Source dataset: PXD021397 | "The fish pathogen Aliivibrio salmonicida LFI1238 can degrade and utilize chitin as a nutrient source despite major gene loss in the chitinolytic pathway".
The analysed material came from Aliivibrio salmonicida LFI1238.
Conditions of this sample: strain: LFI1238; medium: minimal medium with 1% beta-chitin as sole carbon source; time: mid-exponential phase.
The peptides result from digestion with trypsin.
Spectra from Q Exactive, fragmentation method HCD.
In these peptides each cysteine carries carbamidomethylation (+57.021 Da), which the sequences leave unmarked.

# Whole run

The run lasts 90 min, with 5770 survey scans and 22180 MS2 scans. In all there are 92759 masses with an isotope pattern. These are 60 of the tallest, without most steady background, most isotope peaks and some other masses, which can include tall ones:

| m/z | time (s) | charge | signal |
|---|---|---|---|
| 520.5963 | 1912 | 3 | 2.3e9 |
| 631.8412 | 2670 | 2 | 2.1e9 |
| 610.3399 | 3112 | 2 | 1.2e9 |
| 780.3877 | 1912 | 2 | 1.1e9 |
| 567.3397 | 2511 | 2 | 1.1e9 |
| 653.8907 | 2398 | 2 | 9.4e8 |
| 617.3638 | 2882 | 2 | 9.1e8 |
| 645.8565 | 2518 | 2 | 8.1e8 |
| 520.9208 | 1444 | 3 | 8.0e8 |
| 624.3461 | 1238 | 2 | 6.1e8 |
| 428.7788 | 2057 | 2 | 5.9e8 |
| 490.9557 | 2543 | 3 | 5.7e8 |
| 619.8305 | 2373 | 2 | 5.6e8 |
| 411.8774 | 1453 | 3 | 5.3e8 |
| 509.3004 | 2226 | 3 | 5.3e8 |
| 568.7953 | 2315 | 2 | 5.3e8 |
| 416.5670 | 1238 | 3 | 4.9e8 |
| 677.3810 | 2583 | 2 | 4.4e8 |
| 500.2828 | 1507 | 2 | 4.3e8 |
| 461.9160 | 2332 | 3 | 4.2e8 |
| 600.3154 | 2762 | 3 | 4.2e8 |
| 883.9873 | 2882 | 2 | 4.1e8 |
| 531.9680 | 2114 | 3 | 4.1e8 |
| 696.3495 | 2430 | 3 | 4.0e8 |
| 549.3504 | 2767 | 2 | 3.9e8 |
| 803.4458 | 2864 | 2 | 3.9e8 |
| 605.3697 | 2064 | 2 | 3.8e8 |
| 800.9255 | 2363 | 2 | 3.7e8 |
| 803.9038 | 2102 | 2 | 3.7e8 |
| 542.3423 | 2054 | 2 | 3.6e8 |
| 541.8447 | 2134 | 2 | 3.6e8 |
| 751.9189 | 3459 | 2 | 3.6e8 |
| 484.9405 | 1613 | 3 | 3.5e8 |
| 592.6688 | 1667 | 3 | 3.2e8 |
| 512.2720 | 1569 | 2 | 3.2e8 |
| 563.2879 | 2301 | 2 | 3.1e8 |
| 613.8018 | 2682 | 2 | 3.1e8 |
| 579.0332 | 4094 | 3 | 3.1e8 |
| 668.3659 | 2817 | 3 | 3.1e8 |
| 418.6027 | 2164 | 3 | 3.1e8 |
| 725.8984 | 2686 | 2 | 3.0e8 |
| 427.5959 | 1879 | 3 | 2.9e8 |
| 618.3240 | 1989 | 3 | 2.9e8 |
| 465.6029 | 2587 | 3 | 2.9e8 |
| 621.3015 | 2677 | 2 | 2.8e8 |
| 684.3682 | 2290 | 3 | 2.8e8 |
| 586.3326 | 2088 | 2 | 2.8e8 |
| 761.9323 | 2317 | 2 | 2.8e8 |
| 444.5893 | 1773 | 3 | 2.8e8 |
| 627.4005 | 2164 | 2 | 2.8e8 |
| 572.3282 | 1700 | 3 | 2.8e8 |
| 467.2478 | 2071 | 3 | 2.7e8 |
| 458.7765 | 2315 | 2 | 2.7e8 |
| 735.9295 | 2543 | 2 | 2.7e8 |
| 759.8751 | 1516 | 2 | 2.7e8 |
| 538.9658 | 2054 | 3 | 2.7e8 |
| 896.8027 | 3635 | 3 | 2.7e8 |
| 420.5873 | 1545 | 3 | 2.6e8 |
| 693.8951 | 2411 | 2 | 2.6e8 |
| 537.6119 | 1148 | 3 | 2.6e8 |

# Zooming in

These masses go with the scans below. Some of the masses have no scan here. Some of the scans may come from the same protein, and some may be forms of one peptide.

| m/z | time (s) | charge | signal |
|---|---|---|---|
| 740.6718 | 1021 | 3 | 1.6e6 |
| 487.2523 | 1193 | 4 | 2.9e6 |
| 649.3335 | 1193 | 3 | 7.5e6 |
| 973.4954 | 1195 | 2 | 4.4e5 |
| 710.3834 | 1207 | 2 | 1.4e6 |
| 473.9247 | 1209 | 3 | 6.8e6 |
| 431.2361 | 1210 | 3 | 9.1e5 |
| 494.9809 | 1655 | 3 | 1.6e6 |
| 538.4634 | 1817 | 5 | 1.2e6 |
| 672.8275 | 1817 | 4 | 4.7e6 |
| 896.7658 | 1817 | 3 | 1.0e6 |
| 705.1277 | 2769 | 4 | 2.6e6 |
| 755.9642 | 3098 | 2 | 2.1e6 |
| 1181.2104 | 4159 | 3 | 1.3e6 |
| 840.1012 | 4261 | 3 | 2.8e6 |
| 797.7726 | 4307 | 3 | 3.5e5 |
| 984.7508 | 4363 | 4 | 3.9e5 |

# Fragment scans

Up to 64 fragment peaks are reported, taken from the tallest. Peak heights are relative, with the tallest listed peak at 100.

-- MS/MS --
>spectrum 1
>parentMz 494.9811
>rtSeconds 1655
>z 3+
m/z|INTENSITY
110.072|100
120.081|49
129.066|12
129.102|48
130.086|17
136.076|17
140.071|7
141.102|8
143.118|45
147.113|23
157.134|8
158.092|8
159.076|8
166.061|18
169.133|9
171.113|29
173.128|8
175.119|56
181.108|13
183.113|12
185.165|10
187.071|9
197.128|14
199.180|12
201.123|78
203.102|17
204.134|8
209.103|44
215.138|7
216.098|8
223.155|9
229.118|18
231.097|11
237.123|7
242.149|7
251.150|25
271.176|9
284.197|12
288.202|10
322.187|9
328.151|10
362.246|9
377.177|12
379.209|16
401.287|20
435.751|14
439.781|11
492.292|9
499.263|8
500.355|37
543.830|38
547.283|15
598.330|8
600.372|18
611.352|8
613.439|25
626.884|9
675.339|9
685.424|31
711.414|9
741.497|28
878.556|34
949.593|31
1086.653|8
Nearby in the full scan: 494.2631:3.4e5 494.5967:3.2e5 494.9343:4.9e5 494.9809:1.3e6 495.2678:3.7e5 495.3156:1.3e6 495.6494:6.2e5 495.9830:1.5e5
Peak identities:
175.119 → y1 +R
288.202 → y2 +L
401.287 → y3 +L
500.355 → y4 +V
613.439 → y5 +I
741.497 → y6 +Q
878.556 → y7 +H
439.781 → y7^2+
949.593 → y8 +A
1086.653 → y9 +H
543.830 → y9^2+
600.372 → y10^2+ +I
685.424 → y12^2+ +GI
171.113 → b2 +LG
284.197 → b3 +I
435.751 → b8^2+
492.292 → b9^2+ +I
158.092 → y1-17
271.176 → y2-17
143.118 → a2
181.108 → internal-HA-28
209.103 → internal-HA
223.155 → internal-IH-28
242.149 → internal-QI
251.150 → internal-IH
322.187 → internal-IHA
379.209 → internal-HQI
110.072 → imm(H)
Hits:
  LGIIHAHQIVLLR | 0.99
Protein: GST N-terminal domain-containing protein (VSAL_I1428, B6EKU0)

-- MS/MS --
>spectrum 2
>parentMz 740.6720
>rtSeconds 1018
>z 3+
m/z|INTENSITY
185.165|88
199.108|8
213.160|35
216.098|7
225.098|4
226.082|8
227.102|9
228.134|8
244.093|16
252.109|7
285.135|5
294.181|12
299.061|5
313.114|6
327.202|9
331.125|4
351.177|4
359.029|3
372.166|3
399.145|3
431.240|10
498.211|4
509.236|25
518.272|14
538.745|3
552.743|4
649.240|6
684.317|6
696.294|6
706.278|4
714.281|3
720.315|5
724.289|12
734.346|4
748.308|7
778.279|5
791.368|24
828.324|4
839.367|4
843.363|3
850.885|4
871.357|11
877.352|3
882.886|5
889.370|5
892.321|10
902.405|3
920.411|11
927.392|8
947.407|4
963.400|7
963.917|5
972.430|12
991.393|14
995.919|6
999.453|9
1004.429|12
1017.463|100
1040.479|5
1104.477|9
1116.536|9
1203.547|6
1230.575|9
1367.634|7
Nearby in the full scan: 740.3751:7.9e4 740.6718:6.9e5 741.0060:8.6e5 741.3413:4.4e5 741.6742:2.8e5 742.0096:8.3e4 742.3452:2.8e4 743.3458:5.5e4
Peak identities:
294.181 → y2 +FK
431.240 → y3 +H
518.272 → y4 +S
734.346 → y6 +SE
791.368 → y7 +G
920.411 → y8 +E
1017.463 → y9 +P
509.236 → y9^2+
1116.536 → y10 +V
1230.575 → y11 +N
1367.634 → y12 +H
684.317 → y12^2+
839.367 → y14^2+ +YM[+15.9949]
882.886 → y15^2+ +S
947.407 → y16^2+ +E
1004.429 → y17^2+ +N
213.160 → b2 +VL
327.202 → b3 +N
1104.477 → b9
552.743 → b9^2+
1203.547 → b10 +V
963.917 → b17^2+
902.405 → y8-18
999.453 → y9-18
850.885 → y15-64^2+
995.919 → y17-17^2+
972.430 → b8-18
1040.479 → b9-64
843.363 → b15-17^2+
185.165 → a2
199.108 → internal-PE-28
216.098 → internal-NE-28
225.098 → internal-SH
226.082 → internal-NE-18
227.102 → internal-PE
228.134 → internal-LN
244.093 → internal-NE
252.109 → internal-HN
285.135 → internal-HF
313.114 → internal-NES-18
331.125 → internal-NES
351.177 → internal-HNV
372.166 → internal-SHF
399.145 → internal-M[+15.9949]HN
498.211 → internal-M[+15.9949]HNV
Hits:
  VLNESYM[+15.9949]HNVPEGSESHFK | 0.99
Protein: DNA-binding transcriptional regulator BolA (bolA, B6EIC2)

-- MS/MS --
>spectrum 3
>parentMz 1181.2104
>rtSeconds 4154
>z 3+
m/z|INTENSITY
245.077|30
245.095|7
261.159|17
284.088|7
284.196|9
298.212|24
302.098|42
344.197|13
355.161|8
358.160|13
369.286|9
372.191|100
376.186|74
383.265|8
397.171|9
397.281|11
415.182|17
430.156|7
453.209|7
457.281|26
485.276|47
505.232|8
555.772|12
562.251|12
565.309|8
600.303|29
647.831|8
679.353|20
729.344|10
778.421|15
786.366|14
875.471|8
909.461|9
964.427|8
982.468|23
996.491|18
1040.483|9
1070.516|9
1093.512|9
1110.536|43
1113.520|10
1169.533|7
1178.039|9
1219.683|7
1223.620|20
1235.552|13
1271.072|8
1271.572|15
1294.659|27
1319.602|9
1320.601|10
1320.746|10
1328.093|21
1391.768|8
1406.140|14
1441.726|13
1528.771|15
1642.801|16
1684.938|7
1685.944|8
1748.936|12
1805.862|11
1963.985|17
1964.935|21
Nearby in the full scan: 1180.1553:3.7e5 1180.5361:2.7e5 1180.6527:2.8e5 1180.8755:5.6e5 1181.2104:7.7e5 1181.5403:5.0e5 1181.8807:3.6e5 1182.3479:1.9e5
Peak identities: none
Hits: unknown

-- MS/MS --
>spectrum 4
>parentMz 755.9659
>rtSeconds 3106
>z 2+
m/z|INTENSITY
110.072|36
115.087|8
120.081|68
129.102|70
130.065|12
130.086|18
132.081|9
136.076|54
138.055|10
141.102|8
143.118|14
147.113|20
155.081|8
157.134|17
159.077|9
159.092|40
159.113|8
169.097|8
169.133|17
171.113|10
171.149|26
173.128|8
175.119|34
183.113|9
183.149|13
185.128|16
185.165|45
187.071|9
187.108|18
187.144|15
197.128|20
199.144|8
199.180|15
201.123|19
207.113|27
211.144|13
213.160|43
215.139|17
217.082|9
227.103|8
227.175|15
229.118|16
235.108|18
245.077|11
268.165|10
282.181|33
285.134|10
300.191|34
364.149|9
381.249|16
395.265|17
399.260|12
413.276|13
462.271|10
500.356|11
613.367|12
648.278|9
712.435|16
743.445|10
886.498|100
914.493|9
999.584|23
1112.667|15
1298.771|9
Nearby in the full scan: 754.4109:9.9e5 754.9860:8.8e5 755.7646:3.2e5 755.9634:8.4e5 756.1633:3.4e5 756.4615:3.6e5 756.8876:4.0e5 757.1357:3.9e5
Peak identities:
175.119 → y1 +R
500.356 → y4 +VLL
886.498 → y8
999.584 → y9 +L
1112.667 → y10 +L
1298.771 → y12 +SV
213.160 → b2 +IV
300.191 → b3 +S
399.260 → b4 +V
282.181 → b3-18
381.249 → b4-18
185.165 → a2
413.276 → internal-SVLL
Hits:
  IVSVLLPSSDVLLR | 0.99
Protein: Type II secretion system protein L (epsL, B6ENW3)

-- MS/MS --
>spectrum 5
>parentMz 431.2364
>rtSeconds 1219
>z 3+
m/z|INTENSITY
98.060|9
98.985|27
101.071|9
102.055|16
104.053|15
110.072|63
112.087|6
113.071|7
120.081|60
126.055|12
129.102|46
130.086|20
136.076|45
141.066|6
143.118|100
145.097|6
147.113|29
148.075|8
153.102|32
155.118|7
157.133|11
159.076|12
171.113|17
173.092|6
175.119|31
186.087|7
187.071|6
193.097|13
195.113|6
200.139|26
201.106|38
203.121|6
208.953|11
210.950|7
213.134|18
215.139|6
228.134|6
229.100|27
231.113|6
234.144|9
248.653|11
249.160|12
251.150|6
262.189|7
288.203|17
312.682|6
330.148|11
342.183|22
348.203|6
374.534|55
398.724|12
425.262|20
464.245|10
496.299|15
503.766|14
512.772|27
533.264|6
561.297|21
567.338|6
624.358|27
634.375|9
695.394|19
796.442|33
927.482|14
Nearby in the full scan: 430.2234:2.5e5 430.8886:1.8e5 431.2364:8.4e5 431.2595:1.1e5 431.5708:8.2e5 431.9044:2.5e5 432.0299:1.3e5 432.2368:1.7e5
Peak identities:
175.119 → y1 +R
288.203 → y2 +I
425.262 → y3 +H
213.134 → y3^2+
496.299 → y4 +A
248.653 → y4^2+
567.338 → y5 +A
624.358 → y6 +G
312.682 → y6^2+
695.394 → y7 +A
348.203 → y7^2+
796.442 → y8 +T
398.724 → y8^2+
927.482 → y9 +M
464.245 → y9^2+
512.772 → y10^2+ +P
342.183 → y10^3+
561.297 → y11^2+ +P
374.534 → y11^3+
171.113 → b2 +GI
503.766 → y10-18^2+
153.102 → b2-18
143.118 → a2
145.097 → internal-TA-28
173.092 → internal-TA
195.113 → internal-PP
201.106 → internal-PM-28
229.100 → internal-PM
251.150 → internal-HI
330.148 → internal-PMT
104.053 → imm(M)
110.072 → imm(H)
112.087 → imm(R-17)
Hits:
  GIPPMTAGAAHIR | 0.99
Protein: Chaperone protein HscA homolog (hscA, B6EGX9)

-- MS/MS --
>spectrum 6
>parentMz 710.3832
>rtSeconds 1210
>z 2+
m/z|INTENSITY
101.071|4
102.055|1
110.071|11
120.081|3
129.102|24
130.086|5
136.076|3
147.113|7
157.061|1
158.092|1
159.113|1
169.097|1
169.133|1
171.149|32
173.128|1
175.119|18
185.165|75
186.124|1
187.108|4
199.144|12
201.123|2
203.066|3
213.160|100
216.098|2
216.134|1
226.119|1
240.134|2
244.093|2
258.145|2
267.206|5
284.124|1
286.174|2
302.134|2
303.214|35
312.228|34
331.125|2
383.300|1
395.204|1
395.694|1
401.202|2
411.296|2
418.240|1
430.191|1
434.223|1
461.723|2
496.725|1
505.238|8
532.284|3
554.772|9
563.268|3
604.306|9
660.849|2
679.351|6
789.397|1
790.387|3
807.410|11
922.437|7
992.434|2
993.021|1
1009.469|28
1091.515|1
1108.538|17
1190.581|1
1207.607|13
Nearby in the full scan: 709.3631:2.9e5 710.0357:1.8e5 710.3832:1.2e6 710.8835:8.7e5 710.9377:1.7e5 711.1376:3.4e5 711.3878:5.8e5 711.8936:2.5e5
Peak identities:
175.119 → y1 +R
303.214 → y2 +K
418.240 → y3 +D
532.284 → y4 +N
679.351 → y5 +F
807.410 → y6 +Q
922.437 → y7 +D
461.723 → y7^2+
1009.469 → y8 +S
505.238 → y8^2+
1108.538 → y9 +V
554.772 → y9^2+
1207.607 → y10 +V
604.306 → y10^2+
660.849 → y11^2+ +I
213.160 → b2 +VI
312.228 → b3 +V
411.296 → b4 +V
158.092 → y1-17
789.397 → y6-18
790.387 → y6-17
395.204 → y6-18^2+
395.694 → y6-17^2+
992.434 → y8-17
496.725 → y8-17^2+
1091.515 → y9-17
1190.581 → y10-17
185.165 → a2
383.300 → a4
159.113 → internal-VS-28
169.097 → internal-VS-18
171.149 → internal-VV-28
187.108 → internal-VS
199.144 → internal-VV
203.066 → internal-SD
216.098 → internal-DQ-28
244.093 → internal-DQ
284.124 → internal-VSD-18
286.174 → internal-VVS
302.134 → internal-VSD
331.125 → internal-SDQ
401.202 → internal-VVSD
430.191 → internal-VSDQ
101.071 → imm(Q)
120.081 → imm(F)
Hits:
  VIVVSDQFNDKR | 0.99
Protein: DNA-binding transcriptional regulator BolA (bolA, B6EIC2)

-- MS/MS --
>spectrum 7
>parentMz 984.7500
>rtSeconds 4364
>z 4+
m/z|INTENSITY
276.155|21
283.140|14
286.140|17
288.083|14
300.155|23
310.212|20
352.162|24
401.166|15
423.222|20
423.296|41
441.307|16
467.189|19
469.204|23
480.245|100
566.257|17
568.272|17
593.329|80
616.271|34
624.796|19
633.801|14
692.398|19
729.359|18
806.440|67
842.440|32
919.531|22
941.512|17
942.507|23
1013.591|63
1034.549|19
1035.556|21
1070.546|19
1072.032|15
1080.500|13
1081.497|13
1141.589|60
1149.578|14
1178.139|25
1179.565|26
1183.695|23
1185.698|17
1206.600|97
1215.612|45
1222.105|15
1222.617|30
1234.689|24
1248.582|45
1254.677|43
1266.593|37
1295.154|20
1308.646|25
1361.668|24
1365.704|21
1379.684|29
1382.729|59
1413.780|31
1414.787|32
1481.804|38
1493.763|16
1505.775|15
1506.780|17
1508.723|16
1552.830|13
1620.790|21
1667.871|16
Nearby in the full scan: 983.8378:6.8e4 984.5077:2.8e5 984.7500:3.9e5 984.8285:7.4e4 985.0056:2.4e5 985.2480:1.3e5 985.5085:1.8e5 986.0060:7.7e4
Peak identities:
276.155 → y2 +EK
423.222 → y3 +F
480.245 → y4 +G
593.329 → y5 +I
692.398 → y6 +V
806.440 → y7 +N
919.531 → y8 +I
1034.549 → y9 +D
1149.578 → y10 +D
1206.600 → y11 +G
1505.775 → y13 +WL
1620.790 → y14 +D
1222.105 → y22^2+
300.155 → b3 +LDA
1080.500 → b10
1179.565 → b11 +V
1266.593 → b12 +S
633.801 → b12^2+
1379.684 → b13 +I
1215.612 → b23^2+
1308.646 → b24^2+ +W
1508.723 → b28^2+
1248.582 → b12-18
624.796 → b12-18^2+
1361.668 → b13-18
286.140 → internal-AVD
288.083 → internal-GDD
352.162 → internal-VDH
401.166 → internal-LGDD
467.189 → internal-VDHD
1035.556 → y9 M+1
1081.497 → b10 M+1
1222.617 → y22^2+ M+1
1506.780 → y13 M+1
Hits:
  LDATNVVDHDVSIITSLAVDHVDWLGDDINVIGFEK via the M+1 peak | 0.99
Protein: Dihydrofolate synthase/folylpolyglutamate synthase (folC, B6EIW8)

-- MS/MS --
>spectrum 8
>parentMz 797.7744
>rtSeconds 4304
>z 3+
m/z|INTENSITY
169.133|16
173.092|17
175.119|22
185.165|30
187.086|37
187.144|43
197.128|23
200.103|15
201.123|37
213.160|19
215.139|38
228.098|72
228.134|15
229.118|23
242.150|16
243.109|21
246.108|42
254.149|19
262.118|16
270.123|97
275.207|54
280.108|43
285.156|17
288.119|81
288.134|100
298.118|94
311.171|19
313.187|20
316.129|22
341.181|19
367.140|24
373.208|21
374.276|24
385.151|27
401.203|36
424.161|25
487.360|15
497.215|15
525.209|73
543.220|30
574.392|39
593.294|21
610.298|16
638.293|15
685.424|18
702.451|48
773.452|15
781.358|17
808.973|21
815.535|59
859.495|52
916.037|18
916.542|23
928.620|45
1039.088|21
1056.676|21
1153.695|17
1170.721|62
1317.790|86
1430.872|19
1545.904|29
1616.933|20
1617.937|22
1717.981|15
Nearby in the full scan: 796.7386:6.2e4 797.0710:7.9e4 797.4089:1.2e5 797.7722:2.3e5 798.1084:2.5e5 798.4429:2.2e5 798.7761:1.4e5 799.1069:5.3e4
Peak identities:
275.207 → y2 +KK
374.276 → y3 +V
487.360 → y4 +L
574.392 → y5 +S
702.451 → y6 +Q
815.535 → y7 +I
928.620 → y8 +L
1056.676 → y9 +Q
1170.721 → y10 +N
1317.790 → y11 +F
1430.872 → y12 +I
1545.904 → y13 +D
773.452 → y13^2+
1616.933 → y14 +A
808.973 → y14^2+
1717.981 → y15 +T
859.495 → y15^2+
916.037 → y16^2+ +I
316.129 → b2 +EW
685.424 → y6-17
1153.695 → y10-17
298.118 → b2-18
385.151 → b3-18
543.220 → b5-18
288.134 → a2
173.092 → internal-TA
185.165 → internal-LV-28
187.144 → internal-TI-28
197.128 → internal-TI-18
201.123 → internal-SL
213.160 → internal-LV
215.139 → internal-TI
228.098 → internal-SGT-18
229.118 → internal-DI
242.150 → internal-QL
243.109 → internal-NQ
246.108 → internal-SGT
262.118 → internal-FN
288.119 → internal-TAD
373.208 → internal-GTIT
401.203 → internal-ITAD
916.542 → y16^2+ M+1
1617.937 → y14 M+1
Hits:
  EWSGTITADIFNQLIQSLVKK | 0.90
Protein: Chaperone protein HscA homolog (hscA, B6EGX9)

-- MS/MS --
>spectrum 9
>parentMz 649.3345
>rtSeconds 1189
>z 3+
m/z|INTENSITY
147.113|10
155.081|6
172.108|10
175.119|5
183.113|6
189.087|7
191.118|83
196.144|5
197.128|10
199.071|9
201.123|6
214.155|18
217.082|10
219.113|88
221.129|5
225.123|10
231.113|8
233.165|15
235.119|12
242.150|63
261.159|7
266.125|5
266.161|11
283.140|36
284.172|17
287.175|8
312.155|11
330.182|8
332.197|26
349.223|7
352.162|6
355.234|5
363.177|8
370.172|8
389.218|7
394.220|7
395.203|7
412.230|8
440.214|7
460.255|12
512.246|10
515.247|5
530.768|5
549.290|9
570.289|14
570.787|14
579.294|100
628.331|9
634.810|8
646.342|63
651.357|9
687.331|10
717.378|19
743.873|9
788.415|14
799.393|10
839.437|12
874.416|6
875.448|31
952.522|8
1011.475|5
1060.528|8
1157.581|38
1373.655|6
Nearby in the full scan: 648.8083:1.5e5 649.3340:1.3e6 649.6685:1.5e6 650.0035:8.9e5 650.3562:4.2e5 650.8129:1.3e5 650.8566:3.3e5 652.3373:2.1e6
Peak identities:
147.113 → y1 +K
284.172 → y2 +H
412.230 → y3 +Q
549.290 → y4 +H
646.342 → y5 +P
717.378 → y6 +A
788.415 → y7 +A
875.448 → y8 +S
1060.528 → y10 +GQ
530.768 → y10^2+
1157.581 → y11 +P
579.294 → y11^2+
1373.655 → y13 +SE
687.331 → y13^2+
743.873 → y14^2+ +I
219.113 → b2 +AF
332.197 → b3 +L
460.255 → b4 +Q
266.161 → y2-18
394.220 → y3-18
395.203 → y3-17
570.289 → y11-18^2+
570.787 → y11-17^2+
634.810 → y12-18^2+
799.393 → y15-17^2+
191.118 → a2
155.081 → internal-PG
183.113 → internal-IS-18
189.087 → internal-SE-28
199.071 → internal-SE-18
201.123 → internal-IS
214.155 → internal-LQ-28
217.082 → internal-SE
233.165 → internal-FL-28
235.119 → internal-PH
242.150 → internal-LQ
261.159 → internal-FL
266.125 → internal-HQ
283.140 → internal-PGQ
355.234 → internal-LQI
363.177 → internal-PHQ
370.172 → internal-PGQS
389.218 → internal-FLQ
512.246 → internal-PGQSAA
Hits:
  AFLQISEPGQSAAPHQHK | 0.99
Protein: Chaperone protein HscA homolog (hscA, B6EGX9)

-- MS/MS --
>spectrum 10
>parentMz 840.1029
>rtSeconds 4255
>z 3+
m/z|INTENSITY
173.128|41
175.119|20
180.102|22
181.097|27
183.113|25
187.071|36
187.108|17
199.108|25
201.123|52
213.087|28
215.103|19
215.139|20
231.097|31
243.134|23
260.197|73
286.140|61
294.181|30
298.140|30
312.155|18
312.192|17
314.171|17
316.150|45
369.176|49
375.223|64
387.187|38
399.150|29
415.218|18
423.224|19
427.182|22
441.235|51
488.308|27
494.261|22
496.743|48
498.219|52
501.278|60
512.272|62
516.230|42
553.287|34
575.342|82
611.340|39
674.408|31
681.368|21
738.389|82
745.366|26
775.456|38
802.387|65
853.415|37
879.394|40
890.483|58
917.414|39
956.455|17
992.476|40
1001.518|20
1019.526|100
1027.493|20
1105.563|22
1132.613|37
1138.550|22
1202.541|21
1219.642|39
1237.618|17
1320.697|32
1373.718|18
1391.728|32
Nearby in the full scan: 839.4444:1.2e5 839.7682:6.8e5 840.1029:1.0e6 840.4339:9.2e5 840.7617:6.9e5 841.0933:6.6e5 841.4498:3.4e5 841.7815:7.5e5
Peak identities:
260.197 → y2 +IK
375.223 → y3 +D
488.308 → y4 +I
575.342 → y5 +S
674.408 → y6 +V
775.456 → y7 +T
890.483 → y8 +D
1019.526 → y9 +E
1132.613 → y10 +I
1219.642 → y11 +S
1320.697 → y12 +T
1391.728 → y13 +A
187.071 → b2 +AD
286.140 → b3 +V
387.187 → b4 +T
516.230 → b5 +E
956.455 → b9
1027.493 → b10 +A
1373.718 → y13-18
369.176 → b4-18
498.219 → b5-18
173.128 → internal-VT-28
181.097 → internal-PT-18
183.113 → internal-VT-18
187.108 → internal-VS
199.108 → internal-PT
201.123 → internal-VT
213.087 → internal-TE-18
215.103 → internal-DV
215.139 → internal-TI
231.097 → internal-TE
243.134 → internal-IE
294.181 → internal-PTI-18
298.140 → internal-DVT-18
312.192 → internal-PTI
314.171 → internal-IEA
316.150 → internal-DVT
415.218 → internal-TIEA
441.235 → internal-EPTI
512.272 → internal-PTIEA
611.340 → internal-PTIEAV
Hits:
  ADVTEPTIEAVATSIEDTVSIDIK via the M+1 peak | 0.90
Protein: Phenylalanine--tRNA ligase beta subunit (pheT, B6EN07)

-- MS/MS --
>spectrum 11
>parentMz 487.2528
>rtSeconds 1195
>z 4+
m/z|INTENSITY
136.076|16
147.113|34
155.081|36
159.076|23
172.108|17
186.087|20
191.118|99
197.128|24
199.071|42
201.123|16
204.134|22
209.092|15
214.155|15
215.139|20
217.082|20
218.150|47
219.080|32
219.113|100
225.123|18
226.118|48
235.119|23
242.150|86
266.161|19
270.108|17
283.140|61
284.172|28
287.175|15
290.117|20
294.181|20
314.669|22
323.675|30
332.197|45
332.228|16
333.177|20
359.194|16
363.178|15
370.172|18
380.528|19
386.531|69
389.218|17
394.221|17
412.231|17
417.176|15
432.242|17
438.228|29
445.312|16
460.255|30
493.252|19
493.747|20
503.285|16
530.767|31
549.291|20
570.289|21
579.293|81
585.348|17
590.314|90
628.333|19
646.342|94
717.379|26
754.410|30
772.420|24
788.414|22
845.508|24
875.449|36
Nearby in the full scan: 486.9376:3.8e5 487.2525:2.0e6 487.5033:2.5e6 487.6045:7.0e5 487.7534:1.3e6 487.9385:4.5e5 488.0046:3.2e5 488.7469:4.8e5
Same neutral mass as scan 9, at another charge and at about the same time. Shared peaks include that scan's y3, y4, y5, y6, y7, y8, y10^2+ and y11^2+.
Peak identities:
147.113 → y1 +K
284.172 → y2 +H
412.231 → y3 +Q
549.291 → y4 +H
646.342 → y5 +P
323.675 → y5^2+
717.379 → y6 +A
359.194 → y6^2+
788.414 → y7 +A
875.449 → y8 +S
438.228 → y8^2+
530.767 → y10^2+ +GQ
579.293 → y11^2+ +P
386.531 → y11^3+
219.113 → b2 +AF
332.197 → b3 +L
460.255 → b4 +Q
266.161 → y2-18
394.221 → y3-18
493.252 → y9-18^2+
493.747 → y9-17^2+
570.289 → y11-18^2+
191.118 → a2
155.081 → internal-PG
159.076 → internal-SA
186.087 → internal-GQ
199.071 → internal-SE-18
201.123 → internal-IS
214.155 → internal-LQ-28
217.082 → internal-SE
235.119 → internal-PH
242.150 → internal-LQ
283.140 → internal-PGQ
363.178 → internal-PHQ
370.172 → internal-PGQS
389.218 → internal-FLQ
Hits:
  AFLQISEPGQSAAPHQHK | 0.99
Protein: Chaperone protein HscA homolog (hscA, B6EGX9)

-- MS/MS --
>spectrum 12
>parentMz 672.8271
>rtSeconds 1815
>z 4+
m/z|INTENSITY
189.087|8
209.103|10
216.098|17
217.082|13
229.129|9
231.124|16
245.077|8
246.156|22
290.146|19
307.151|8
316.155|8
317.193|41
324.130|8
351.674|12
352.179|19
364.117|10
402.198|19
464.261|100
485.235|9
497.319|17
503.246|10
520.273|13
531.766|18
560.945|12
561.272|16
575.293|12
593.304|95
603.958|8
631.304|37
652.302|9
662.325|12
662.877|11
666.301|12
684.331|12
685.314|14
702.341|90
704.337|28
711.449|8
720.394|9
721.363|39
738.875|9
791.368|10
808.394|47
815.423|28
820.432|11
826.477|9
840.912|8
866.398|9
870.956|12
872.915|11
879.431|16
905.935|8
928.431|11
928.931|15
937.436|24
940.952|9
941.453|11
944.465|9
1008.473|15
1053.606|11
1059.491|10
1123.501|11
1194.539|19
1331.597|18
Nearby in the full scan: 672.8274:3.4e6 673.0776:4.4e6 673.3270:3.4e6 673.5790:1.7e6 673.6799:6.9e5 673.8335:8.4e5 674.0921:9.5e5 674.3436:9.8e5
Peak identities:
246.156 → y2 +AR
317.193 → y3 +A
464.261 → y4 +F
593.304 → y5 +E
721.363 → y6 +Q
808.394 → y7 +S
879.431 → y8 +A
1008.473 → y9 +E
1123.501 → y10 +D
1194.539 → y11 +A
1331.597 → y12 +H
666.301 → y12^2+
872.915 → y16^2+
937.436 → y17^2+ +E
402.198 → b4
503.246 → b5 +T
631.304 → b6 +Q
316.155 → b6^2+
702.341 → b7 +A
351.674 → b7^2+
815.423 → b8 +I
944.465 → b9 +E
1059.491 → b10 +D
840.912 → b16^2+
560.945 → b16^3+
603.958 → b17^3+ +E
940.952 → b18^2+ +A
791.368 → b22^3+
229.129 → y2-17
575.293 → y5-18
704.337 → y6-17
352.179 → y6-18^2+
928.431 → y17-18^2+
928.931 → y17-17^2+
485.235 → b5-18
307.151 → b6-18^2+
684.331 → b7-18
685.314 → b7-17
738.875 → b14-18^2+
189.087 → internal-TD-28
209.103 → internal-HA
216.098 → internal-SQ
217.082 → internal-TD
245.077 → internal-ED
324.130 → internal-HAD
941.453 → b18^2+ M+1
Hits:
  KGTDTQAIEDGIKHADEASQEFAAR | 0.99
Protein: Chaperone protein HscA homolog (hscA, B6EGX9)

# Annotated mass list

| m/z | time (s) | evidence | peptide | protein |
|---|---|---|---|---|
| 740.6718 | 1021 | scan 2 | VLNESYM[+15.9949]HNVPEGSESHFK | bolA |
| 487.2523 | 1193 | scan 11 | AFLQISEPGQSAAPHQHK | hscA |
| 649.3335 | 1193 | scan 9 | AFLQISEPGQSAAPHQHK | hscA |
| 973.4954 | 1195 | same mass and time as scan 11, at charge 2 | AFLQISEPGQSAAPHQHK | hscA |
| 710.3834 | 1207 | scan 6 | VIVVSDQFNDKR | bolA |
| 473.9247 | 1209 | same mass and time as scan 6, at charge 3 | VIVVSDQFNDKR | bolA |
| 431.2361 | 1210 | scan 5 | GIPPMTAGAAHIR | hscA |
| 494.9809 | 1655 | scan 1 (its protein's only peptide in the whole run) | LGIIHAHQIVLLR | GST N-terminal domain-containing protein (B6EKU0) (rests on one peptide) |
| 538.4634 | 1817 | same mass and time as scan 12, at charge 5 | KGTDTQAIEDGIKHADEASQEFAAR | hscA |
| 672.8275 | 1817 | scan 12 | KGTDTQAIEDGIKHADEASQEFAAR | hscA |
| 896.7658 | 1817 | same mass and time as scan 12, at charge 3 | KGTDTQAIEDGIKHADEASQEFAAR | hscA |
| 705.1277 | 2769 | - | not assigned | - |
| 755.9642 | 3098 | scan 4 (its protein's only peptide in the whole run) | IVSVLLPSSDVLLR | epsL (rests on one peptide) |
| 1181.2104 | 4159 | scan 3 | not assigned | - |
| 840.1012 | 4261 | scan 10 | ADVTEPTIEAVATSIEDTVSIDIK via the M+1 peak | pheT |
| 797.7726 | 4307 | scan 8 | EWSGTITADIFNQLIQSLVKK | hscA |
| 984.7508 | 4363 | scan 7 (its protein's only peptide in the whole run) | LDATNVVDHDVSIITSLAVDHVDWLGDDINVIGFEK via the M+1 peak | folC (rests on one peptide) |

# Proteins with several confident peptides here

- Scans 2 and 6: 2 peptides of DNA-binding transcriptional regulator BolA (bolA, B6EIC2). These scans cover residues 21-51 of its 104 residues.
- Scans 5, 8, 9, 11 and 12: 4 peptides of Chaperone protein HscA homolog (hscA, B6EGX9). These scans cover residues 2-19, 290-310, 458-470 and 575-599 of its 617 residues.